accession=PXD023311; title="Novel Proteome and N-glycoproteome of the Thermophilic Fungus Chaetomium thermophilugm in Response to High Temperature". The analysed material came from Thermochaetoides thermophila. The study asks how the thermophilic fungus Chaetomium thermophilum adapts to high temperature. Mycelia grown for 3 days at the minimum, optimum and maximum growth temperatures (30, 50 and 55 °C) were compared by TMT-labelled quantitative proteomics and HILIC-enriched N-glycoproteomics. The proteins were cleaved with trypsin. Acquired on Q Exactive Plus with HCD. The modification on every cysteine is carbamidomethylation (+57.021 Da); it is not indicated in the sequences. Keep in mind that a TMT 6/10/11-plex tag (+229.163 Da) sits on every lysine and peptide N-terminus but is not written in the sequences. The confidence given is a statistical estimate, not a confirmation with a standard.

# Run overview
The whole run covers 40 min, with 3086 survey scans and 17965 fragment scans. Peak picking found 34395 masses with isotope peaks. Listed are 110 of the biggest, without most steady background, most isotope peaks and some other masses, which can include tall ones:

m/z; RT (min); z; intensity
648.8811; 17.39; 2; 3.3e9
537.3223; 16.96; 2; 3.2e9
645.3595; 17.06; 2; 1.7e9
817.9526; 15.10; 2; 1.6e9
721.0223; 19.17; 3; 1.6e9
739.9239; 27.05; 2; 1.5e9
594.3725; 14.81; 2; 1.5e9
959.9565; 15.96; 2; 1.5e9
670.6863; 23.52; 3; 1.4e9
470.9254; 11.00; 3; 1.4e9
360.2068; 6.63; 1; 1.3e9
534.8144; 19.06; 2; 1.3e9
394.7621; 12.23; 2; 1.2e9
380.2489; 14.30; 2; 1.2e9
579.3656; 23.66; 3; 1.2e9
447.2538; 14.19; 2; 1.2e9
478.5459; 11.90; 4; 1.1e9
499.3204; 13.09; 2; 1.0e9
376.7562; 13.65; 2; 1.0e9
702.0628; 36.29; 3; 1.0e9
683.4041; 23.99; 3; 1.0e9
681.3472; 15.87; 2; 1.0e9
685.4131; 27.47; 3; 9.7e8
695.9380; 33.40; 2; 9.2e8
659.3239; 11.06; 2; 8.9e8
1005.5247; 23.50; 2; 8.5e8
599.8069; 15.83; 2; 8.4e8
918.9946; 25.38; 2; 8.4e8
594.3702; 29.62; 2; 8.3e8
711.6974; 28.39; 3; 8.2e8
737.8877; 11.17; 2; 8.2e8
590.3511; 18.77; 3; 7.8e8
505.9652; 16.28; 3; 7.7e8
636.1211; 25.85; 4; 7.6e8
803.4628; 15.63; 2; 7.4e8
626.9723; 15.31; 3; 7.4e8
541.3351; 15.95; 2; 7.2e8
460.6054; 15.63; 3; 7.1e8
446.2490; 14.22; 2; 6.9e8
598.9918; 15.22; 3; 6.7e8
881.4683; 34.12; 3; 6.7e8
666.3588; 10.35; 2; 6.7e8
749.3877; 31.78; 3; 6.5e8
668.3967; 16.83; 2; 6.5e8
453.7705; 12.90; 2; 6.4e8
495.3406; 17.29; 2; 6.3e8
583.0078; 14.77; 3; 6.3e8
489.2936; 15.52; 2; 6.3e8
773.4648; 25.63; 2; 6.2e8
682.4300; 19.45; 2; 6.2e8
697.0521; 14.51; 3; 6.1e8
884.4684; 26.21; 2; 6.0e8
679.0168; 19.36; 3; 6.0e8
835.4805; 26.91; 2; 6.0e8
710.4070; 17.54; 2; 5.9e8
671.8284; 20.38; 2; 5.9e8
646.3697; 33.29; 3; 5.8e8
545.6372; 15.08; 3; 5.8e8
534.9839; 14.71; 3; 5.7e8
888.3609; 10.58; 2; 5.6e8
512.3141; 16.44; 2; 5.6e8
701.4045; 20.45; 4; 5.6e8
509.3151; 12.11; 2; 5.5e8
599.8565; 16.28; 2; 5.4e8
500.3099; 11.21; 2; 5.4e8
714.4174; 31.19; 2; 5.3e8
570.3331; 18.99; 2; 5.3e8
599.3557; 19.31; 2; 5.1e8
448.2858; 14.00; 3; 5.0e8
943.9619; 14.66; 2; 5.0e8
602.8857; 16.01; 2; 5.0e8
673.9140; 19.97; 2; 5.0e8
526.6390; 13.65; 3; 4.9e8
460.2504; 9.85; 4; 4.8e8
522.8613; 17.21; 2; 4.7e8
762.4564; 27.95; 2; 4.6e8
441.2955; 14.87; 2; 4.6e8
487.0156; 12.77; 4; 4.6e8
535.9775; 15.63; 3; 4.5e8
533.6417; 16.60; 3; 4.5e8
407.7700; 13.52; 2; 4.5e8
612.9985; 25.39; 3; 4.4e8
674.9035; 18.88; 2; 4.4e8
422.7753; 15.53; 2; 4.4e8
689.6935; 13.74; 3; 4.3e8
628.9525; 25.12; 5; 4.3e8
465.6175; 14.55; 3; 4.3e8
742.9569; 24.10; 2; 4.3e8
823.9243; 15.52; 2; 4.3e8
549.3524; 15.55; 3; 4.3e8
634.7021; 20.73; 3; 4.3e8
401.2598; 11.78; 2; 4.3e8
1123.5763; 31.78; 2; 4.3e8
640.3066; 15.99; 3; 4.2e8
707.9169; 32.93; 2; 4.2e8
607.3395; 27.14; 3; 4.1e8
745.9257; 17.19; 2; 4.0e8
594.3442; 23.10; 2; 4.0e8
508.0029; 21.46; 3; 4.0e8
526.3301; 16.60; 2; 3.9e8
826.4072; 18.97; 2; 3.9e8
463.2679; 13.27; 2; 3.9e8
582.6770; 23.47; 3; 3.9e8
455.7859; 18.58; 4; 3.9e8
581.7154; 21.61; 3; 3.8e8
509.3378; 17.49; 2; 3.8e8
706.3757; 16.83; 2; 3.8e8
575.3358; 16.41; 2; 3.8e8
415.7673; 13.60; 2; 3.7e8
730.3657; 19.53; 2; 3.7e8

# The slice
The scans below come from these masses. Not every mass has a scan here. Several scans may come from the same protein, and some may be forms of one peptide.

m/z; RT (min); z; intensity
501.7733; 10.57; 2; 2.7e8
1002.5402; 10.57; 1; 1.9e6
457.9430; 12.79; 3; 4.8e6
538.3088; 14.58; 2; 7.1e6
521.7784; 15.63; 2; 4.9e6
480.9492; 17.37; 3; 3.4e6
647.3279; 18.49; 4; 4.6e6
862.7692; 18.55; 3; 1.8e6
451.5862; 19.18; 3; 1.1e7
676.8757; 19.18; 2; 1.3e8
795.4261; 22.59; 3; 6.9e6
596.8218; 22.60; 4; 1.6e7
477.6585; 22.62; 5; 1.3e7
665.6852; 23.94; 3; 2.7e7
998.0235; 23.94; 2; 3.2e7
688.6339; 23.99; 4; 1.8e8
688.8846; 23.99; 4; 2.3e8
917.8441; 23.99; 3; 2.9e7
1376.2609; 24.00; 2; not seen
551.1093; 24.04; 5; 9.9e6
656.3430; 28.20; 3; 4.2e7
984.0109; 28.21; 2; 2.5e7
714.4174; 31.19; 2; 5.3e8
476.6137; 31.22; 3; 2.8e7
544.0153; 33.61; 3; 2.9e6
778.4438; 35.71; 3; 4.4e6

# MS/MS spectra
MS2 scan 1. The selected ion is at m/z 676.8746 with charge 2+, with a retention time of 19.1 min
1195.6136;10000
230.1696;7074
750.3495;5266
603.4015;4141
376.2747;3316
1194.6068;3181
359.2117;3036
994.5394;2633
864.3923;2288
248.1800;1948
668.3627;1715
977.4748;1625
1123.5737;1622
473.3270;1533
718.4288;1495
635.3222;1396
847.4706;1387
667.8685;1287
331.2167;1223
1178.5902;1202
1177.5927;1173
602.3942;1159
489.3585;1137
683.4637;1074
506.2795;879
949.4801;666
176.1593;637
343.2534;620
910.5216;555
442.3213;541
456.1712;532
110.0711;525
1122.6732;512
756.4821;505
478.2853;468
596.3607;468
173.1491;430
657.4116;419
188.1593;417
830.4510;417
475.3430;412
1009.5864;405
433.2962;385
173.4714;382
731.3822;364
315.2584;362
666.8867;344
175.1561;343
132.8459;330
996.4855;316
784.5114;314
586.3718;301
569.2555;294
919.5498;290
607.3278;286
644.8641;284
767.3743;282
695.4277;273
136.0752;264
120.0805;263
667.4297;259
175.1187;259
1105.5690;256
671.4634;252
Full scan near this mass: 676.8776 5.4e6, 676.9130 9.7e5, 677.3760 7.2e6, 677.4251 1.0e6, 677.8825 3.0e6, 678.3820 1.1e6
Explained peaks:
mz,ion
376.27,y1
489.36,y2
603.40,y3
718.43,y4
847.47,y5
994.54,y6
359.21,b1
506.28,b2
635.32,b3
750.35,b4
864.39,b5
977.47,b6
586.37,y3-NH3
830.45,y5-NH3
331.22,a1
478.29,a2
607.33,a3
949.48,a6
667.87,precursor-H2O++
668.36,precursor-NH3++
120.08,F immonium
230.17,whole tag
Top hit: EFEDNLK - 0.99
Source protein: Dienelactone hydrolase domain-containing protein (CTHT_0013300, G0S1E4, Chaetomium thermophilum)

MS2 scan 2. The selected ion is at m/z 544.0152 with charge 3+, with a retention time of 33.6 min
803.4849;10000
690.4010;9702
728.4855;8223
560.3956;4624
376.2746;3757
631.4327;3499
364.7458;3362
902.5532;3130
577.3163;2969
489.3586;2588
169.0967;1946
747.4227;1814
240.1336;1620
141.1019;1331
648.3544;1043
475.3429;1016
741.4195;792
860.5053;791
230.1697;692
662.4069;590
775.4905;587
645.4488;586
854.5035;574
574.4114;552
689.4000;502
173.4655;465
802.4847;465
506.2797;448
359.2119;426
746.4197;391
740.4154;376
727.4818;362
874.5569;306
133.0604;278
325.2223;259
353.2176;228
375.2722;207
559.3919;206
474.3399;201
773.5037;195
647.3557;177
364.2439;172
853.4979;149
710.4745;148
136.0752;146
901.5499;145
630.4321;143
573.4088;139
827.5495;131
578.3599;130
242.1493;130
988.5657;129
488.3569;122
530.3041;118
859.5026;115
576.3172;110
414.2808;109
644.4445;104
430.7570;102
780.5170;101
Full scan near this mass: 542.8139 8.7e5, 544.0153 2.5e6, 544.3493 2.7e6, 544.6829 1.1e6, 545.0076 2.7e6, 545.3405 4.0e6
Explained peaks:
mz,ion
376.27,y1
489.36,y2
560.40,y3
631.43,y4
728.49,y5
364.75,y5++
827.55,y6
414.28,y6++
359.21,b1
506.28,b2
577.32,b3
690.40,b4
803.48,b5
902.55,b6
662.41,a4
775.49,a5
874.56,a6
141.10,int. PA-CO
169.10,int. PA
240.13,int. PAA
353.22,int. PAAL
230.17,whole tag
Top hit: EFALLVPAALK - 0.99
Source protein: Putative phenylalanine protein (CTHT_0020200, G0S396, Chaetomium thermophilum)

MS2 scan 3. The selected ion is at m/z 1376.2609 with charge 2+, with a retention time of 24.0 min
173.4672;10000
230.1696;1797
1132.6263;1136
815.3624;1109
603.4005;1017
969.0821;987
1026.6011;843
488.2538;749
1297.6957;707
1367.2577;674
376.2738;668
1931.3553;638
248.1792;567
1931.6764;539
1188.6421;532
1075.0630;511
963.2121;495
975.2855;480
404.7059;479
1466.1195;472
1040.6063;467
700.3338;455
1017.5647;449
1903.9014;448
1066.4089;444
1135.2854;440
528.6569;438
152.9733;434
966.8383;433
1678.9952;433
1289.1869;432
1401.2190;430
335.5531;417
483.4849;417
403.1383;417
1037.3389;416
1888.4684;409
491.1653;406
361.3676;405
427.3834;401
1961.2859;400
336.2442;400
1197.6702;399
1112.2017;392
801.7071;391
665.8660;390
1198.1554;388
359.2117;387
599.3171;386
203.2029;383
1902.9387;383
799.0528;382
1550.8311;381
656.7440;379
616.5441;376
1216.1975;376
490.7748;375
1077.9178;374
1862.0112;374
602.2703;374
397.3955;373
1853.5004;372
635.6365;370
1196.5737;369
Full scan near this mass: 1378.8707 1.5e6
Relative to scan 1, the neutral mass is about 1398.77 Da heavier. The peaks in common include that scan's b1, y1 and y3.
Explained peaks:
mz,ion
376.27,y1
603.40,y3
969.08,y10++
1026.60,y11++
1132.63,y13++
359.21,b1
488.25,b2
700.33,b4
815.36,b5
1017.56,b11++
1075.06,b12++
1188.64,b14++
1367.26,precursor-H2O++
230.17,whole tag
Top hit: EEPDDKVKEFEDNLK - 0.98
Source protein: Dienelactone hydrolase domain-containing protein (CTHT_0013300, G0S1E4, Chaetomium thermophilum)

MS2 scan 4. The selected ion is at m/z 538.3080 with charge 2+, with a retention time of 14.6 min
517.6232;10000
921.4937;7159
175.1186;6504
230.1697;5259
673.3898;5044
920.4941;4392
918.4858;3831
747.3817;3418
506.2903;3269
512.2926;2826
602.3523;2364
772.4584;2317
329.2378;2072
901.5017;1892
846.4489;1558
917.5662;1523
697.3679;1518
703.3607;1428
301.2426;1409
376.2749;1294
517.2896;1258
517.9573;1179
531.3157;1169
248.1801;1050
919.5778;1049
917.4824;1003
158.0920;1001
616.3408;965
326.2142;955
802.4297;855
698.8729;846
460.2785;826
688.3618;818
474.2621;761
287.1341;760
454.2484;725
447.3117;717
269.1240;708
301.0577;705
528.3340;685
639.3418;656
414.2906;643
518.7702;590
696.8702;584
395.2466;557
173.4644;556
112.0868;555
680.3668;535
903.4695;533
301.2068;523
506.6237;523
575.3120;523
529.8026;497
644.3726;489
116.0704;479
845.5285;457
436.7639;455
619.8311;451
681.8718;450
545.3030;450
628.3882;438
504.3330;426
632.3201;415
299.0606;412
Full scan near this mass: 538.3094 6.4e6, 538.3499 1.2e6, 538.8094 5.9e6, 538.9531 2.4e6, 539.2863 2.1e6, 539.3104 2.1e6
Explained peaks:
mz,ion
175.12,y1
474.26,y4
545.30,y5
616.34,y6
747.38,y7
329.24,b1
460.28,b2
531.32,b3
602.35,b4
673.39,b5
772.46,b6
901.50,b7
158.09,y1-NH3
287.13,y2-NH3
301.24,a1
112.09,R-NH3 immonium
230.17,whole tag
Top hit: VMAAAVER - 0.99
Source protein: Zn(2)-C6 fungal-type domain-containing protein (CTHT_0048430, G0SB04, Chaetomium thermophilum)

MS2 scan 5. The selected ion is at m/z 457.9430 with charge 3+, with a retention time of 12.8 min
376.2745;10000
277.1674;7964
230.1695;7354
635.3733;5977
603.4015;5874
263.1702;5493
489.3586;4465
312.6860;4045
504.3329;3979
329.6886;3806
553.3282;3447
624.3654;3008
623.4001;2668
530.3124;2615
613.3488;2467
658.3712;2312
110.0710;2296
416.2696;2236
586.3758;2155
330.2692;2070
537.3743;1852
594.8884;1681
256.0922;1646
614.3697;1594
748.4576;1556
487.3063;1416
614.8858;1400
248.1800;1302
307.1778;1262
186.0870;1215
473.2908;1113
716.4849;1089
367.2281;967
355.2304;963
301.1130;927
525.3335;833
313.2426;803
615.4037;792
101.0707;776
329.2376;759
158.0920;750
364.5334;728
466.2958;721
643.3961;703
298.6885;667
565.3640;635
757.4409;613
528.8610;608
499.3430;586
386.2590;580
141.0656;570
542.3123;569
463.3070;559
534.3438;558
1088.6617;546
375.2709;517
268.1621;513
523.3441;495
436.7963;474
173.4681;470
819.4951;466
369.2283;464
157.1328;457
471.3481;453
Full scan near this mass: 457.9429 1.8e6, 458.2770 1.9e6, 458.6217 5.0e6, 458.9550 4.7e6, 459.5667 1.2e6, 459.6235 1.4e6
Explained peaks:
mz,ion
376.27,y1
504.33,y2
635.37,y3
748.46,y4
819.50,y5
329.24,b1
416.27,b2
553.33,b3
277.17,b3++
624.37,b4
312.69,b4++
369.23,b5++
487.31,y2-NH3
268.16,b3-H2O++
525.33,a3
101.07,Q immonium
110.07,H immonium
230.17,whole tag
Top hit: VSHAIMQK - 0.99
Source protein: Putative phenylalanine protein (CTHT_0020200, G0S396, Chaetomium thermophilum)

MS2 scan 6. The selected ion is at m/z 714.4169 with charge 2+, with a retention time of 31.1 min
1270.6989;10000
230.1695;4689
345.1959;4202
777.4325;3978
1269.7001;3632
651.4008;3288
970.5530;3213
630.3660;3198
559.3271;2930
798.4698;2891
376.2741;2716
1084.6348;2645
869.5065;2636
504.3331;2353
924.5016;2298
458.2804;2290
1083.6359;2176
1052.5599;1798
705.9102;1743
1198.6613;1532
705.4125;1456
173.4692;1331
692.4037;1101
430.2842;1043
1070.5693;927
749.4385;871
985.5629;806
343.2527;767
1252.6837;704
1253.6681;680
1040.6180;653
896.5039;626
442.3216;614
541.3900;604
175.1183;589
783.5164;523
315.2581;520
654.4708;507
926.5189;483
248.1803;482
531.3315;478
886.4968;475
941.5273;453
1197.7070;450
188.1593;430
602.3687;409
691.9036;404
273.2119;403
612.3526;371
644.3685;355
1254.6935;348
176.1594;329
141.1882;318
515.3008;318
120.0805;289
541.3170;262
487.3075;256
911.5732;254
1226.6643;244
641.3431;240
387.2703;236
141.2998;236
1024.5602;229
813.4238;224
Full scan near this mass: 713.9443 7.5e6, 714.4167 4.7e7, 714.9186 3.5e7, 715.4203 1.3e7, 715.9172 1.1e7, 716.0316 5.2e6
Explained peaks:
mz,ion
376.27,y1
504.33,y2
651.40,y3
798.47,y4
869.51,y5
970.55,y6
1083.64,y7
345.20,b1
458.28,b2
559.33,b3
630.37,b4
777.43,b5
924.50,b6
1052.56,b7
487.31,y2-NH3
541.32,b3-H2O
612.35,b4-H2O
430.28,a2
531.33,a3
602.37,a4
749.44,a5
896.50,a6
1024.56,a7
705.41,precursor-H2O++
705.91,precursor-NH3++
120.08,F immonium
230.17,whole tag
1084.63,y7 isotope
Top hit: DLTAFFQK - 0.99
Source protein: Dienelactone hydrolase domain-containing protein (CTHT_0013300, G0S1E4, Chaetomium thermophilum)

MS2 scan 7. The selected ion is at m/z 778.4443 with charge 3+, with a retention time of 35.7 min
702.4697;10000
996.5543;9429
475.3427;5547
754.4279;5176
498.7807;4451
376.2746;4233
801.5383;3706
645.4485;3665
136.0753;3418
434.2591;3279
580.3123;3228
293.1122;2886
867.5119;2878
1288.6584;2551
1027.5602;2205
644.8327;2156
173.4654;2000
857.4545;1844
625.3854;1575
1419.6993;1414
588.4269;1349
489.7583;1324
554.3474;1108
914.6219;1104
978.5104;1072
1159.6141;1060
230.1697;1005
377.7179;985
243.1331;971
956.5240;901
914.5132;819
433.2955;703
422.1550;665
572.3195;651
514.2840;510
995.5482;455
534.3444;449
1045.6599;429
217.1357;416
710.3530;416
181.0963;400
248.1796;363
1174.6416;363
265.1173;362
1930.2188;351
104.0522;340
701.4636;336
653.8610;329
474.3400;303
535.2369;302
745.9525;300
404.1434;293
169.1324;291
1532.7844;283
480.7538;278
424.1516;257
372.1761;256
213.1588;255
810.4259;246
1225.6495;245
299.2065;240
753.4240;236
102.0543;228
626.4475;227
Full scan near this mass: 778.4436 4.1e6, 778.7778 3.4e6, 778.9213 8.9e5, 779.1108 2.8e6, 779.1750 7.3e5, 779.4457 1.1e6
Explained peaks:
mz,ion
376.27,y1
475.34,y2
588.43,y3
645.45,y4
702.47,y5
801.54,y6
914.62,y7
1045.66,y8
554.35,b4
625.39,b5
754.43,b6
867.51,b7
996.55,b8
1159.61,b9
1288.66,b10
1419.70,b11
1532.78,b12
213.16,int. LV
243.13,int. EL
265.12,int. EY-CO
293.11,int. EY
372.18,int. ELE
404.14,int. EYE-H2O
422.16,int. EYE
424.15,int. YEM
535.24,int. ELEY
102.05,E immonium
104.05,M immonium
136.08,Y immonium
230.17,whole tag
Top hit: AGPVAELEYEMLVGGIVK - 0.99
Source protein: TBP-associated factor 6 (CTHT_0027640, G0S770, Chaetomium thermophilum)

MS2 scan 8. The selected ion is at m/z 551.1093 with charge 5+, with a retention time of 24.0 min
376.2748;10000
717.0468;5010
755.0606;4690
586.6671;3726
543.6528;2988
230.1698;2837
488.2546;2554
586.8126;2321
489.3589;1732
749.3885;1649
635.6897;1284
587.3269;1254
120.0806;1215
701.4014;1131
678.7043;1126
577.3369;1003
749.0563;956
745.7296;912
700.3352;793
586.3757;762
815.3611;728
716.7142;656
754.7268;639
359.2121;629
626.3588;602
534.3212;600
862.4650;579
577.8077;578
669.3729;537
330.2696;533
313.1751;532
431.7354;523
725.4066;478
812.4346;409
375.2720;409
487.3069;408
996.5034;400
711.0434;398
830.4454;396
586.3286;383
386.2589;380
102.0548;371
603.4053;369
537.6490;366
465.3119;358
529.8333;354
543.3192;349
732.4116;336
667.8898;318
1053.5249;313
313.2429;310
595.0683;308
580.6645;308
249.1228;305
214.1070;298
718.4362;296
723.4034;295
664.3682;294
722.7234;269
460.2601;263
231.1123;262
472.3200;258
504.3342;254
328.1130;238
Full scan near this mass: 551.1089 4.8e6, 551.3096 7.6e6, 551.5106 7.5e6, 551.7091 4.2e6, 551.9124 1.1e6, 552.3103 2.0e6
The same neutral mass as scan 3, in a different charge state and at about the same time. The peaks in common include scan 3's b1, b2, b4, b5, y1 and y3.
Explained peaks:
mz,ion
376.27,y1
489.36,y2
603.41,y3
359.21,b1
488.25,b2
700.34,b4
815.36,b5
586.81,b6++
543.65,b8+++
586.67,b9+++
635.69,b10+++
678.70,b11+++
717.05,b12+++
755.06,b13+++
586.38,y3-NH3
701.40,y4-NH3
830.45,y5-NH3
732.41,y8-NH3++
577.81,b6-H2O++
460.26,a2
328.11,int. PDD
487.31,int. KE
102.05,E immonium
120.08,F immonium
230.17,whole tag
Top hit: EEPDDKVKEFEDNLK - 0.99
Source protein: Dienelactone hydrolase domain-containing protein (CTHT_0013300, G0S1E4, Chaetomium thermophilum)

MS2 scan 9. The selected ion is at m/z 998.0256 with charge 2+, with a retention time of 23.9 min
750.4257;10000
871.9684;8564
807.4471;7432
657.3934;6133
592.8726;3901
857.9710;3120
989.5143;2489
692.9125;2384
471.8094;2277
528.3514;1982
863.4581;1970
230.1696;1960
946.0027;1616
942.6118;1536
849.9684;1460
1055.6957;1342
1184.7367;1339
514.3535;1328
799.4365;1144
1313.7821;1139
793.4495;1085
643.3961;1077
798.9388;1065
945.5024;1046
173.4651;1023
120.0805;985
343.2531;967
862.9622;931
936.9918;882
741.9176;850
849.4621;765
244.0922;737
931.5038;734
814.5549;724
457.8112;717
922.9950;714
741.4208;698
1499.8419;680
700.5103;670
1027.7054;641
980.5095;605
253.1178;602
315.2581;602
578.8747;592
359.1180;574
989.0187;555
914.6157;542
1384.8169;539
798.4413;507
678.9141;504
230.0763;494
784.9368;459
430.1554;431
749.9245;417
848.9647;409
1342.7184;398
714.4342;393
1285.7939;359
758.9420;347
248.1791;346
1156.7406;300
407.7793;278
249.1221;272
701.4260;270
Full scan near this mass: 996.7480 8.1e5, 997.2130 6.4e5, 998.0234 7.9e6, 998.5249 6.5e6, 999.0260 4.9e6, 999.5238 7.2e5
Explained peaks:
mz,ion
253.12,y2
343.25,b1
700.51,b2
814.55,b3
942.61,b4
1055.70,b5
1184.74,b6
592.87,b6++
1313.78,b7
657.39,b7++
1384.82,b8
692.91,b8++
1499.84,b9
750.43,b9++
807.45,b10++
871.97,b11++
945.50,b12++
741.42,b9-H2O++
741.92,b9-NH3++
798.44,b10-H2O++
798.94,b10-NH3++
862.96,b11-H2O++
863.46,b11-NH3++
936.99,b12-NH3++
315.26,a1
914.62,a4
1027.71,a5
1156.74,a6
1285.79,a7
989.02,precursor-H2O++
989.51,precursor-NH3++
230.08,int. DN
244.09,int. NE
359.12,int. DNE
430.16,int. EADN
120.08,F immonium
230.17,whole tag
799.44,b10-NH3++ isotope
946.00,b12++ isotope
Top hit: IKNQIEEADNEFS - 0.99
Source protein: Vesicular-fusion protein sec17-like protein (CTHT_0008760, G0S051, Chaetomium thermophilum)

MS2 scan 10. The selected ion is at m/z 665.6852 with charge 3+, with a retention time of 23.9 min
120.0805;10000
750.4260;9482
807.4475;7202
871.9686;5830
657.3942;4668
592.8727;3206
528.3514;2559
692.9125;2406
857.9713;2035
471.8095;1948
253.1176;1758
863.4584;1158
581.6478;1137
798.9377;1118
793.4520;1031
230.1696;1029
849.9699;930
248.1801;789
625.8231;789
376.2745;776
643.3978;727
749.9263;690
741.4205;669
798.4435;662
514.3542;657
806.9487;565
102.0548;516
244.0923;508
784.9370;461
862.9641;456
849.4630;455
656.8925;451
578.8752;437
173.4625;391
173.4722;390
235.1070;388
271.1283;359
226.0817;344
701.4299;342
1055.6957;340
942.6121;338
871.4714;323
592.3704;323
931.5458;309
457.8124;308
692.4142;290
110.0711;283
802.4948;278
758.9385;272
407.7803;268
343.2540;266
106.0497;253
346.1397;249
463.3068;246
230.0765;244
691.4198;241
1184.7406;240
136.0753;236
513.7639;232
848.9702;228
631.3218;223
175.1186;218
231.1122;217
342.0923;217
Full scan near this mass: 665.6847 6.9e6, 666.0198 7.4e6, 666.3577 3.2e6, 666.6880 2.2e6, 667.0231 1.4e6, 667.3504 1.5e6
Same neutral mass as scan 9, in a different charge state and at about the same time. The peaks in common include that scan's b6, b6++, b7++, b8++, b9++, b10++, b11++ and y2.
Explained peaks:
mz,ion
106.05,y1
253.12,y2
343.25,b1
407.78,b3++
942.61,b4
471.81,b4++
1055.70,b5
528.35,b5++
1184.74,b6
592.87,b6++
657.39,b7++
692.91,b8++
750.43,b9++
807.45,b10++
871.97,b11++
235.11,y2-H2O
741.42,b9-H2O++
798.44,b10-H2O++
798.94,b10-NH3++
862.96,b11-H2O++
863.46,b11-NH3++
226.08,int. NE-H2O
230.08,int. DN
244.09,int. NE
102.05,E immonium
120.08,F immonium
230.17,whole tag
Top hit: IKNQIEEADNEFS - 0.99
Source protein: Vesicular-fusion protein sec17-like protein (CTHT_0008760, G0S051, Chaetomium thermophilum)

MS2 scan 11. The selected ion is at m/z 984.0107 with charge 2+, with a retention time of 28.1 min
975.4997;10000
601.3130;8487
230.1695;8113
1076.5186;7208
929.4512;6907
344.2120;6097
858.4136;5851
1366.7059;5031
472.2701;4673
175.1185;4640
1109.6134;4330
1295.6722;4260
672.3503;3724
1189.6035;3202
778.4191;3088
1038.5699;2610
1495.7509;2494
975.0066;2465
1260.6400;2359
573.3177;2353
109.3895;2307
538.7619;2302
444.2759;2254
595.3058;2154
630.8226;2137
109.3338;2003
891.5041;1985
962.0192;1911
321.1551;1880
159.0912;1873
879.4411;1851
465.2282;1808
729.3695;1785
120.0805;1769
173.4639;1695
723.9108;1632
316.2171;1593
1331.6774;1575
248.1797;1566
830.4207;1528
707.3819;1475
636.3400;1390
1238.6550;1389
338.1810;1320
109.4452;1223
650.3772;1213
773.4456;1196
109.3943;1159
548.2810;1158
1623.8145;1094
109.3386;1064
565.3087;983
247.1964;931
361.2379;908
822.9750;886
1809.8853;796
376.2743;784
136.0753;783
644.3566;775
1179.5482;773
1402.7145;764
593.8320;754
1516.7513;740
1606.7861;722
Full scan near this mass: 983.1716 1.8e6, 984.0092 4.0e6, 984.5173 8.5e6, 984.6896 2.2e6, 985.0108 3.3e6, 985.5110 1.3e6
Explained peaks:
mz,ion
175.12,y1
338.18,y2
565.31,y4
636.34,y5
707.38,y6
778.42,y7
891.50,y8
1038.57,y9
1109.61,y10
1238.66,y11
1295.67,y12
1366.71,y13
1495.75,y14
1623.81,y15
344.21,b1
472.27,b2
601.31,b3
672.35,b4
729.37,b5
858.41,b6
929.45,b7
1076.52,b8
1189.60,b9
1260.64,b10
1331.68,b11
1402.71,b12
1516.75,b13
321.16,y2-NH3
548.28,y4-NH3
1606.79,y15-NH3
316.22,a1
444.28,a2
573.32,a3
644.36,a4
830.42,a6
975.01,precursor-H2O++
975.50,precursor-NH3++
120.08,F immonium
136.08,Y immonium
230.17,whole tag
Top hit: NQEAGEAFIAAANIYR - 0.99
Source protein: Vesicular-fusion protein sec17-like protein (CTHT_0008760, G0S051, Chaetomium thermophilum)

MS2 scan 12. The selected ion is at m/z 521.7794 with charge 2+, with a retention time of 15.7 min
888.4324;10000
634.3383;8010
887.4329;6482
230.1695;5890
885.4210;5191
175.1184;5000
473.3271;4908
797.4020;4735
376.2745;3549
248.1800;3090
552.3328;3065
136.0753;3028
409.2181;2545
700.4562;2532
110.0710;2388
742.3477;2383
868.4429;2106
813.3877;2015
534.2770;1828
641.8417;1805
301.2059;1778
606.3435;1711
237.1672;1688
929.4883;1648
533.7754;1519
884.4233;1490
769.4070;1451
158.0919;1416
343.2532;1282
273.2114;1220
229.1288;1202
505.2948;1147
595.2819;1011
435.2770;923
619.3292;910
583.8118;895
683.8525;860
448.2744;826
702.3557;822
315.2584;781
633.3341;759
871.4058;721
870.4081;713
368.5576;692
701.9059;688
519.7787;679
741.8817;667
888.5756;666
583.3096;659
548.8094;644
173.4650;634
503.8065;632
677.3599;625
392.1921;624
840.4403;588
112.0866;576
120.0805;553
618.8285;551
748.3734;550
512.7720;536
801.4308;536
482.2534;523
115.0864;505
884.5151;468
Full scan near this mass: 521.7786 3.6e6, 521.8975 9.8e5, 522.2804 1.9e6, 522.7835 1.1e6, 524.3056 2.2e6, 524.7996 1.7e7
Explained peaks:
mz,ion
175.12,y1
409.22,y3
595.28,y5
742.35,y6
301.21,b1
448.27,b2
505.29,b3
634.34,b4
797.40,b5
868.44,b6
158.09,y1-NH3
229.13,y2-NH3
392.19,y3-NH3
273.21,a1
606.34,a4
769.41,a5
840.44,a6
512.77,precursor-H2O++
112.09,R-NH3 immonium
120.08,F immonium
136.08,Y immonium
230.17,whole tag
Top hit: AFGEYAR - 0.99
Source protein: Zn(2)-C6 fungal-type domain-containing protein (CTHT_0048430, G0SB04, Chaetomium thermophilum)

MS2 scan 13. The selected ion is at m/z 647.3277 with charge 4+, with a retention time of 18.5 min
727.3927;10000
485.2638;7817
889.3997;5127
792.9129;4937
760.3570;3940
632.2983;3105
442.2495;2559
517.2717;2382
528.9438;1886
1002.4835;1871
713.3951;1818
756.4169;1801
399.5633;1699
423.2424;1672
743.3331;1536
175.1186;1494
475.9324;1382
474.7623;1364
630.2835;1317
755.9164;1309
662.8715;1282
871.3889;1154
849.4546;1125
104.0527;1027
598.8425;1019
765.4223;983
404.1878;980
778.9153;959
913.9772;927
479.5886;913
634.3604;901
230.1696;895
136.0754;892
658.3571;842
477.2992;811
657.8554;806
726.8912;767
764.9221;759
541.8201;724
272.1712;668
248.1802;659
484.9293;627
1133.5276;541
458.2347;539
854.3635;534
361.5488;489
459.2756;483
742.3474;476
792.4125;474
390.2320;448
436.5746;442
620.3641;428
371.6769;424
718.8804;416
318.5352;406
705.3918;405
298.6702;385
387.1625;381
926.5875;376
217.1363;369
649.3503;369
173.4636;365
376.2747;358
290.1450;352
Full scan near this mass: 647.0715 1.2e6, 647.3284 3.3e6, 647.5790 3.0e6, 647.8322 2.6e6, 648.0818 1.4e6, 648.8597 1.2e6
Explained peaks:
mz,ion
175.12,y1
290.15,y2
404.19,y3
517.27,y4
632.30,y5
760.36,y6
889.40,y7
1002.48,y8
1133.53,y9
459.28,b3
298.67,b4++
477.30,b5++
318.54,b5+++
541.82,b6++
361.55,b6+++
598.84,b7++
399.56,b7+++
634.36,b8++
423.24,b8+++
662.87,b9++
442.25,b9+++
727.39,b10++
485.26,b10+++
792.91,b11++
528.94,b11+++
849.45,b12++
913.98,b13++
387.16,y3-NH3
742.35,y6-H2O
743.33,y6-NH3
371.68,y6-H2O++
871.39,y7-H2O
718.88,b10-NH3++
104.05,M immonium
230.17,whole tag
Top hit: AASHKENAGEMLEQDLNDR - 0.99
Source protein: Vesicular-fusion protein sec17-like protein (CTHT_0008760, G0S051, Chaetomium thermophilum)

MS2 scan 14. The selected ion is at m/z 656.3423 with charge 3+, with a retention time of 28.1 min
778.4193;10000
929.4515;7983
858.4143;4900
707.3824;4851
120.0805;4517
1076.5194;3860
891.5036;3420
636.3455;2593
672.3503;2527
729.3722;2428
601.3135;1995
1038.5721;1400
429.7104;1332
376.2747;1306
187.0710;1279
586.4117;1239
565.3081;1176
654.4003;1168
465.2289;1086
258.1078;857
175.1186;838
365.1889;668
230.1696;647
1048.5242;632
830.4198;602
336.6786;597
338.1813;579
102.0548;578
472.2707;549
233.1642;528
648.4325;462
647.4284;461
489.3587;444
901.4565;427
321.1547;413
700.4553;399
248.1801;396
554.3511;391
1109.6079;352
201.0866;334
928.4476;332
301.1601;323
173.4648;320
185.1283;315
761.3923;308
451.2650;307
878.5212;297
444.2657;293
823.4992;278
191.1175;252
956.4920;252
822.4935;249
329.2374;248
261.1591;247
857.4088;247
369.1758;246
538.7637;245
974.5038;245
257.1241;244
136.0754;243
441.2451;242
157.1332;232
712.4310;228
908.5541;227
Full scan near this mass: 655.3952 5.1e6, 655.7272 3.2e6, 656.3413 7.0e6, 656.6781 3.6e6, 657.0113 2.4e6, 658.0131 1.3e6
Same neutral mass as scan 11, at another charge and at about the same time. Shared peaks include that scan's y2, y4, y5, y6, y7, y8, y9 and y10.
Explained peaks:
mz,ion
175.12,y1
338.18,y2
451.27,y3
565.31,y4
636.35,y5
707.38,y6
778.42,y7
891.50,y8
1038.57,y9
1109.61,y10
472.27,b2
601.31,b3
672.35,b4
729.37,b5
858.41,b6
929.45,b7
1076.52,b8
321.15,y2-NH3
761.39,y7-NH3
830.42,a6
901.46,a7
1048.52,a8
157.13,int. IA-CO
185.13,int. IA
187.07,int. GE
201.09,int. EA
233.16,int. FI-CO
257.12,int. AAN
258.11,int. QE
261.16,int. FI
102.05,E immonium
120.08,F immonium
136.08,Y immonium
230.17,whole tag
Top hit: NQEAGEAFIAAANIYR - 0.99
Source protein: Vesicular-fusion protein sec17-like protein (CTHT_0008760, G0S051, Chaetomium thermophilum)
Probable second peptide in the scan: VDPLPAAEGALNPIK (3+, m/z 655.06): y1 376.27, b2 444.27, y2 489.36, y3 586.41, b4 654.40, y4 700.46, b6 822.49

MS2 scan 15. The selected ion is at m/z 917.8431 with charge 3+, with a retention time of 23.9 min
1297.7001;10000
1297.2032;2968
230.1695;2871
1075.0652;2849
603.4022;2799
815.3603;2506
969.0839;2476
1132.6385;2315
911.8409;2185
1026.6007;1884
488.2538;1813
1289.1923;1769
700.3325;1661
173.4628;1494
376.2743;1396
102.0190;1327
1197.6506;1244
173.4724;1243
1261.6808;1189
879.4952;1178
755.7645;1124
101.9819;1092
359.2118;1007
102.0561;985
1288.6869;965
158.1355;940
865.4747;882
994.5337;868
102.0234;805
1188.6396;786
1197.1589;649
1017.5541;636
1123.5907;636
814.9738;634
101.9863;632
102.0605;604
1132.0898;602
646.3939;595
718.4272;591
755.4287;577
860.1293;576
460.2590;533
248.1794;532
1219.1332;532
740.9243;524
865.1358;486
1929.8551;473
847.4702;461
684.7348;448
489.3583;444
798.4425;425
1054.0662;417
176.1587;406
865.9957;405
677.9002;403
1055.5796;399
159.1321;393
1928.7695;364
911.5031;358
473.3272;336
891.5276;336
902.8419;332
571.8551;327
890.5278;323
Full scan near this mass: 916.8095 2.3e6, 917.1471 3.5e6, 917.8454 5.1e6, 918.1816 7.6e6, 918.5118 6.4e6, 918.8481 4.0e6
Same neutral mass as scan 3, at another charge and at about the same time. Recurring here: scan 3's b5, b11++, b12++, y1, y3, y10++, y11++ and y13++.
Explained peaks:
mz,ion
376.27,y1
489.36,y2
603.40,y3
718.43,y4
847.47,y5
994.53,y6
1123.59,y7
740.92,y8++
969.08,y10++
1026.60,y11++
1132.64,y13++
755.43,y13+++
1197.16,y14++
798.44,y14+++
359.21,b1
488.25,b2
700.33,b4
815.36,b5
814.97,b8++
879.50,b9++
1017.55,b11++
1075.07,b12++
1132.09,b13++
460.26,a2
911.84,precursor-H2O+++
102.06,E immonium
230.17,whole tag
755.76,y13+++ isotope
1197.65,y14++ isotope
Top hit: EEPDDKVKEFEDNLK - 0.99
Source protein: Dienelactone hydrolase domain-containing protein (CTHT_0013300, G0S1E4, Chaetomium thermophilum)

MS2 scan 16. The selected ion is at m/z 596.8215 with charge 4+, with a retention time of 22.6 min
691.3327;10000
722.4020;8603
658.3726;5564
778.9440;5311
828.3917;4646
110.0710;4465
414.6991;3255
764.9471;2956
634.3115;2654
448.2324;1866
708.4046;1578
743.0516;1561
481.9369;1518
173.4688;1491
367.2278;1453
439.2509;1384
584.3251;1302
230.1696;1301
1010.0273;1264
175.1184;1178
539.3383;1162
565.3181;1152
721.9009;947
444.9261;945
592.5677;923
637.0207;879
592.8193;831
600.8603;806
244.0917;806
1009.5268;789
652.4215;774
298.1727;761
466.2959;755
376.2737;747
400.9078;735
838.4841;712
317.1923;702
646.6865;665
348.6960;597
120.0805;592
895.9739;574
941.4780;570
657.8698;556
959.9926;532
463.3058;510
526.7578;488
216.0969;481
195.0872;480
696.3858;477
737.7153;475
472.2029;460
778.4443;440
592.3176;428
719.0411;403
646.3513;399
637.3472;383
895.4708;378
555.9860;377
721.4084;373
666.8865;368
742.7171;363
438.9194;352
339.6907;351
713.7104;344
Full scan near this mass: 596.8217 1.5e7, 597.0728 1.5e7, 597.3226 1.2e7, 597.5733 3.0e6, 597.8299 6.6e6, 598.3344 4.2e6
Explained peaks:
mz,ion
175.12,y1
317.19,y3
448.23,y4
634.31,y5
691.33,y6
828.39,y7
414.70,y7++
941.48,y8
895.47,y13++
959.99,y14++
1009.53,y15++
367.23,b1
466.30,b2
298.17,b3++
696.39,b4
348.70,b4++
600.86,b6++
400.91,b6+++
658.37,b7++
439.25,b7+++
722.40,b8++
481.94,b8+++
778.94,b9++
565.32,b10+++
584.33,b11+++
646.35,b12+++
713.71,b14+++
526.76,y9-NH3++
339.69,b4-H2O++
592.32,precursor-H2O++++
592.57,precursor-NH3++++
195.09,int. HG
216.10,int. DQ-CO
244.09,int. DQ
721.41,int. TFKD
110.07,H immonium
120.08,F immonium
230.17,whole tag
592.82,precursor-NH3++++ isotope
646.69,b12+++ isotope
895.97,y13++ isotope
1010.03,y15++ isotope
Top hit: HVETFKDQIHGWMAAR - 0.99
Source protein: Dienelactone hydrolase domain-containing protein (CTHT_0013300, G0S1E4, Chaetomium thermophilum)

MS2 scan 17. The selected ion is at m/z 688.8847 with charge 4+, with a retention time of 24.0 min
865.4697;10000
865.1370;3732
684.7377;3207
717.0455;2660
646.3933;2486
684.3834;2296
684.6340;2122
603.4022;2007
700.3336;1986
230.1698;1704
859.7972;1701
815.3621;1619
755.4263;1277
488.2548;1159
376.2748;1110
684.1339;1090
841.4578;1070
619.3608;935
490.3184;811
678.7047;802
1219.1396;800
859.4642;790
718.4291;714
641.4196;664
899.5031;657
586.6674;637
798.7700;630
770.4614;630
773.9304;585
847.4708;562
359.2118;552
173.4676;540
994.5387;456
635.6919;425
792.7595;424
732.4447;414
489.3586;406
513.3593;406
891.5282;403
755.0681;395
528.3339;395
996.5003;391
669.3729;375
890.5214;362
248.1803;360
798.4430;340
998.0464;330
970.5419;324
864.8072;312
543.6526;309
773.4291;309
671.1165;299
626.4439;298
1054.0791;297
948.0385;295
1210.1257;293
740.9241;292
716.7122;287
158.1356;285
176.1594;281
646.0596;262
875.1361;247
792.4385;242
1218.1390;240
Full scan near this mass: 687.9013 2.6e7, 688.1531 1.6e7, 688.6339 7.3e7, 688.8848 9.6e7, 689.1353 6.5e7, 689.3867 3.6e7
Explained peaks:
mz,ion
376.27,y1
489.36,y2
603.40,y3
718.43,y4
847.47,y5
994.54,y6
740.92,y8++
646.39,y10+++
684.74,y11+++
755.43,y13+++
798.44,y14+++
359.21,b1
488.25,b2
700.33,b4
815.36,b5
543.65,b8+++
586.67,b9+++
635.69,b10+++
678.70,b11+++
717.05,b12+++
755.07,b13+++
792.76,b14+++
684.13,precursor-H2O++++
684.38,precursor-NH3++++
230.17,whole tag
684.63,precursor-NH3++++ isotope
Top hit: EEPDDKVKEFEDNLK at M+1 - 0.99
Source protein: Dienelactone hydrolase domain-containing protein (CTHT_0013300, G0S1E4, Chaetomium thermophilum)

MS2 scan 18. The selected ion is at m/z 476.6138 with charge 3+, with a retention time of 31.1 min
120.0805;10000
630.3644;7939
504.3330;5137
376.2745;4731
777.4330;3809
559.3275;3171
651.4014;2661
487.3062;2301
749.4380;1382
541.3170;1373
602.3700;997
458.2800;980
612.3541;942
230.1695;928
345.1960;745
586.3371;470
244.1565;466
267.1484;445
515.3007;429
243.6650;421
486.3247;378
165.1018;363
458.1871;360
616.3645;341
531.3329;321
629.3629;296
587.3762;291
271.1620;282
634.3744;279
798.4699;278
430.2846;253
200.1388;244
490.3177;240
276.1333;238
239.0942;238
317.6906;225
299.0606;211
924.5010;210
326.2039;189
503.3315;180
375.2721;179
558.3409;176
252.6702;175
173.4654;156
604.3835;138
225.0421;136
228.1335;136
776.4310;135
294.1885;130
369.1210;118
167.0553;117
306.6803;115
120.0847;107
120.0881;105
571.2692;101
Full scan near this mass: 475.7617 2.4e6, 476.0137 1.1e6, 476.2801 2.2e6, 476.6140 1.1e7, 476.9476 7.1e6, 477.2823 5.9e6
Same neutral mass as scan 6, at another charge and at about the same time. The peaks in common include that scan's b3, b4, b5, b6, y1, y2, y3 and y4.
Explained peaks:
mz,ion
376.27,y1
504.33,y2
252.67,y2++
651.40,y3
326.20,y3++
798.47,y4
345.20,b1
458.28,b2
559.33,b3
630.36,b4
777.43,b5
924.50,b6
486.32,y2-H2O
487.31,y2-NH3
244.16,y2-NH3++
634.37,y3-NH3
317.69,y3-NH3++
541.32,b3-H2O
612.35,b4-H2O
430.28,a2
531.33,a3
602.37,a4
749.44,a5
276.13,int. FQ
120.08,F immonium
230.17,whole tag
Top hit: DLTAFFQK - 0.99
Source protein: Dienelactone hydrolase domain-containing protein (CTHT_0013300, G0S1E4, Chaetomium thermophilum)

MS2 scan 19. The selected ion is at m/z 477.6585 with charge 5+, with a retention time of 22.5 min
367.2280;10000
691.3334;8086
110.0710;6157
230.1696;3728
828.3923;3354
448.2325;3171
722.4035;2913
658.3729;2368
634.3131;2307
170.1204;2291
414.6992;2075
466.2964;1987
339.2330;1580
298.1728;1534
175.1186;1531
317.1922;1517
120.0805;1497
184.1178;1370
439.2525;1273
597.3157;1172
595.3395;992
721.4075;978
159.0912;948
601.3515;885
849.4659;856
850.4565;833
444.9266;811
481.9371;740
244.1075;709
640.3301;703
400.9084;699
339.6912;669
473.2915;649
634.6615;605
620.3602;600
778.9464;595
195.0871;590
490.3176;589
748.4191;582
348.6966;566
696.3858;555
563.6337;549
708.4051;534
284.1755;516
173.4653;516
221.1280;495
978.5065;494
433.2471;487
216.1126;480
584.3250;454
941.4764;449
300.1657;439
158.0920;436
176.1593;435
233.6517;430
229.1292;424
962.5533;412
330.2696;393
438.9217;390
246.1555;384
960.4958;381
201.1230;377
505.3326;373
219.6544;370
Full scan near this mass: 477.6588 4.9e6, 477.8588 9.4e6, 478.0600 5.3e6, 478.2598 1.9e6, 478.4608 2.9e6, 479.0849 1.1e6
The same neutral mass as scan 16, in a different charge state and at about the same time. Recurring here: that scan's y1, y3, y4, y5, y6, y7, y7++ and y8.
Explained peaks:
mz,ion
175.12,y1
246.16,y2
317.19,y3
448.23,y4
634.31,y5
691.33,y6
828.39,y7
414.70,y7++
941.48,y8
563.63,y12+++
597.32,y13+++
640.33,y14+++
367.23,b1
184.12,b1++
466.30,b2
233.65,b2++
595.34,b3
298.17,b3++
696.39,b4
348.70,b4++
400.91,b6+++
658.37,b7++
439.25,b7+++
722.40,b8++
481.94,b8+++
778.95,b9++
584.33,b11+++
158.09,y1-NH3
229.13,y2-NH3
300.17,y3-NH3
339.69,b4-H2O++
339.23,a1
195.09,int. HG
216.11,int. GW-CO
244.11,int. GW
473.29,int. KD
505.33,int. FK
601.35,int. KDQ
620.36,int. FKD
721.41,int. TFKD
748.42,int. FKDQ
110.07,H immonium
120.08,F immonium
159.09,W immonium
230.17,whole tag
Top hit: HVETFKDQIHGWMAAR - 0.99
Source protein: Dienelactone hydrolase domain-containing protein (CTHT_0013300, G0S1E4, Chaetomium thermophilum)

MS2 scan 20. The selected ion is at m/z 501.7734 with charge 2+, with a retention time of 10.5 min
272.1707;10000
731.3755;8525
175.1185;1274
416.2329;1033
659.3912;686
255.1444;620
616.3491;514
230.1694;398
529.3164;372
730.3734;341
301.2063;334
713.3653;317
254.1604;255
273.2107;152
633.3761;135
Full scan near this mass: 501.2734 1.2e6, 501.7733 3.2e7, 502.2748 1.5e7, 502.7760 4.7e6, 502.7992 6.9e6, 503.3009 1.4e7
Explained peaks:
mz,ion
175.12,y1
272.17,y2
301.21,b1
416.23,b2
529.32,b3
616.35,b4
731.38,b5
254.16,y2-H2O
255.14,y2-NH3
713.37,b5-H2O
273.21,a1
230.17,whole tag
Top hit: ADLSDPR - 0.99
Source protein: Dienelactone hydrolase domain-containing protein (CTHT_0013300, G0S1E4, Chaetomium thermophilum)

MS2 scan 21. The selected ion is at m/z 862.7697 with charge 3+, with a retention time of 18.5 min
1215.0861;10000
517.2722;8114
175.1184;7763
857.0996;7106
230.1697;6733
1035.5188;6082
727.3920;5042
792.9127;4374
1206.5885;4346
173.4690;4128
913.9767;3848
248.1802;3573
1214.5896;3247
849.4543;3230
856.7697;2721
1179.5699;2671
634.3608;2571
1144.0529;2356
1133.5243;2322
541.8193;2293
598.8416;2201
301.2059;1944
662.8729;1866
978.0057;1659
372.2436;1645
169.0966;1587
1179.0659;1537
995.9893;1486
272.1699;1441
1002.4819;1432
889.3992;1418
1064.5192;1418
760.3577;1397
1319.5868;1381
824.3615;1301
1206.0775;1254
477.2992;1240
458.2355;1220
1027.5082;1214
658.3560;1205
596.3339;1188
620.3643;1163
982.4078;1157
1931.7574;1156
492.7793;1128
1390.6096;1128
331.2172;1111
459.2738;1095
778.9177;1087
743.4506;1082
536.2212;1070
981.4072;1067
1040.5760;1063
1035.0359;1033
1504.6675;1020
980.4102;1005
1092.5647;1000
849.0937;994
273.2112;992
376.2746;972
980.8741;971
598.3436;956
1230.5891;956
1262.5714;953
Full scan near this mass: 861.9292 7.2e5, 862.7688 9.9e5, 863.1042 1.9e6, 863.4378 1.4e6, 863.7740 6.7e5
Same neutral mass as scan 13, at another charge and at about the same time. Recurring here: that scan's b12++, b13++, y1, y4, y6, y7, y8 and y9.
Explained peaks:
mz,ion
175.12,y1
517.27,y4
760.36,y6
889.40,y7
1002.48,y8
1133.52,y9
1262.57,y10
1319.59,y11
1504.67,y13
995.99,y15++
1064.52,y16++
301.21,b1
372.24,b2
459.27,b3
596.33,b4
477.30,b5++
541.82,b6++
598.84,b7++
634.36,b8++
662.87,b9++
727.39,b10++
792.91,b11++
849.45,b12++
913.98,b13++
978.01,b14++
1035.52,b15++
1206.59,b18++
273.21,a1
856.77,precursor-H2O+++
857.10,precursor-NH3+++
230.17,whole tag
Top hit: AASHKENAGEMLEQDLNDR - 0.99
Source protein: Vesicular-fusion protein sec17-like protein (CTHT_0008760, G0S051, Chaetomium thermophilum)

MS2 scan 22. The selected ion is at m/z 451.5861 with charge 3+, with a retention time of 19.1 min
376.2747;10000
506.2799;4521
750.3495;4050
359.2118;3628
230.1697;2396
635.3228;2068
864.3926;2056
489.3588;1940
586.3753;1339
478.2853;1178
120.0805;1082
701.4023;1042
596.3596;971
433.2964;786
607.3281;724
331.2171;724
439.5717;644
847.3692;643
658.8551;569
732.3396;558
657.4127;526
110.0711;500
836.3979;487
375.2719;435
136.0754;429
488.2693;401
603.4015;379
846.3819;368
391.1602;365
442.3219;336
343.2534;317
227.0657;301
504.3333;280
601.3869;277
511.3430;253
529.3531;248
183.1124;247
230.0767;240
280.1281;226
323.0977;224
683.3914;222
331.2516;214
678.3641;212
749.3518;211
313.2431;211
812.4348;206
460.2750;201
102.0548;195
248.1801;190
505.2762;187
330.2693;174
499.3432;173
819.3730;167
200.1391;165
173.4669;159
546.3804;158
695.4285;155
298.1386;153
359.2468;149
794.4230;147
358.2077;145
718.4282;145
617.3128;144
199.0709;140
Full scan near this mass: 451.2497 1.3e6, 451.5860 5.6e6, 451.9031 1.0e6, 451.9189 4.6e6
The same neutral mass as scan 1, in a different charge state and at about the same time. Shared peaks include scan 1's b2, b3, b4, b5, y1, y2, y3 and y4.
Explained peaks:
mz,ion
376.27,y1
489.36,y2
603.40,y3
718.43,y4
359.21,b1
506.28,b2
635.32,b3
750.35,b4
864.39,b5
359.25,y1-NH3
586.38,y3-NH3
701.40,y4-NH3
488.27,b2-H2O
617.31,b3-H2O
732.34,b4-H2O
846.38,b5-H2O
847.37,b5-NH3
331.22,a1
478.29,a2
607.33,a3
836.40,a5
230.08,int. DN
102.05,E immonium
120.08,F immonium
230.17,whole tag
Top hit: EFEDNLK - 0.99
Source protein: Dienelactone hydrolase domain-containing protein (CTHT_0013300, G0S1E4, Chaetomium thermophilum)

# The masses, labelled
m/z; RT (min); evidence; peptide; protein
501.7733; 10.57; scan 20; ADLSDPR; Dienelactone hydrolase domain-containing protein (G0S1E4)
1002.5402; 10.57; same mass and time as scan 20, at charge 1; ADLSDPR; Dienelactone hydrolase domain-containing protein (G0S1E4)
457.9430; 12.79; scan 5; VSHAIMQK; Putative phenylalanine protein (G0S396)
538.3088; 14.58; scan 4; VMAAAVER; Zn(2)-C6 fungal-type domain-containing protein (G0SB04)
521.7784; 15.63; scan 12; AFGEYAR; Zn(2)-C6 fungal-type domain-containing protein (G0SB04)
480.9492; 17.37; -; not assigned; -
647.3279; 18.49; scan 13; AASHKENAGEMLEQDLNDR; Vesicular-fusion protein sec17-like protein (G0S051)
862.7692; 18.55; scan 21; AASHKENAGEMLEQDLNDR; Vesicular-fusion protein sec17-like protein (G0S051)
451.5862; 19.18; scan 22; EFEDNLK; Dienelactone hydrolase domain-containing protein (G0S1E4)
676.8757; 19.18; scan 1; EFEDNLK; Dienelactone hydrolase domain-containing protein (G0S1E4)
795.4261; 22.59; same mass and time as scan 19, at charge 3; HVETFKDQIHGWMAAR; Dienelactone hydrolase domain-containing protein (G0S1E4)
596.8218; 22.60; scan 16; HVETFKDQIHGWMAAR; Dienelactone hydrolase domain-containing protein (G0S1E4)
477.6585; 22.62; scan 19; HVETFKDQIHGWMAAR; Dienelactone hydrolase domain-containing protein (G0S1E4)
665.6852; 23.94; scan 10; IKNQIEEADNEFS; Vesicular-fusion protein sec17-like protein (G0S051)
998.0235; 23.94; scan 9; IKNQIEEADNEFS; Vesicular-fusion protein sec17-like protein (G0S051)
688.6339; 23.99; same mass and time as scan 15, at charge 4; EEPDDKVKEFEDNLK; Dienelactone hydrolase domain-containing protein (G0S1E4)
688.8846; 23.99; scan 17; EEPDDKVKEFEDNLK at M+1; Dienelactone hydrolase domain-containing protein (G0S1E4)
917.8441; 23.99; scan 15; EEPDDKVKEFEDNLK; Dienelactone hydrolase domain-containing protein (G0S1E4)
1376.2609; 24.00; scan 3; EEPDDKVKEFEDNLK; Dienelactone hydrolase domain-containing protein (G0S1E4)
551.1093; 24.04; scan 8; EEPDDKVKEFEDNLK; Dienelactone hydrolase domain-containing protein (G0S1E4)
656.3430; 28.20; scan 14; NQEAGEAFIAAANIYR; Vesicular-fusion protein sec17-like protein (G0S051)
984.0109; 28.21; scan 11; NQEAGEAFIAAANIYR; Vesicular-fusion protein sec17-like protein (G0S051)
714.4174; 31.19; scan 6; DLTAFFQK; Dienelactone hydrolase domain-containing protein (G0S1E4)
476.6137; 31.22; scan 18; DLTAFFQK; Dienelactone hydrolase domain-containing protein (G0S1E4)
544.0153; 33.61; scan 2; EFALLVPAALK; Putative phenylalanine protein (G0S396)
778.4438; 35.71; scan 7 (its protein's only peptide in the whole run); AGPVAELEYEMLVGGIVK; TBP-associated factor 6 (G0S770) (rests on one peptide)

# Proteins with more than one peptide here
- Scans 1, 3, 6, 8, 15, 16, 17, 18, 19, 20 and 22: 5 peptides of Dienelactone hydrolase domain-containing protein (CTHT_0013300, G0S1E4, Chaetomium thermophilum). These scans cover residues 193-200, 280-294 and 299-321 of its 347 residues.
- Scans 2 and 5: 2 peptides of Putative phenylalanine protein (CTHT_0020200, G0S396, Chaetomium thermophilum). These scans cover residues 526-536 and 556-563 of its 719 residues.
- Scans 4 and 12: 2 peptides of Zn(2)-C6 fungal-type domain-containing protein (CTHT_0048430, G0SB04, Chaetomium thermophilum). These scans cover residues 251-257 and 319-326 of its 608 residues.
- Scans 9, 10, 11, 13, 14 and 21: 3 peptides of Vesicular-fusion protein sec17-like protein (CTHT_0008760, G0S051, Chaetomium thermophilum). These scans cover residues 52-67, 115-133 and 279-291 of its 291 residues.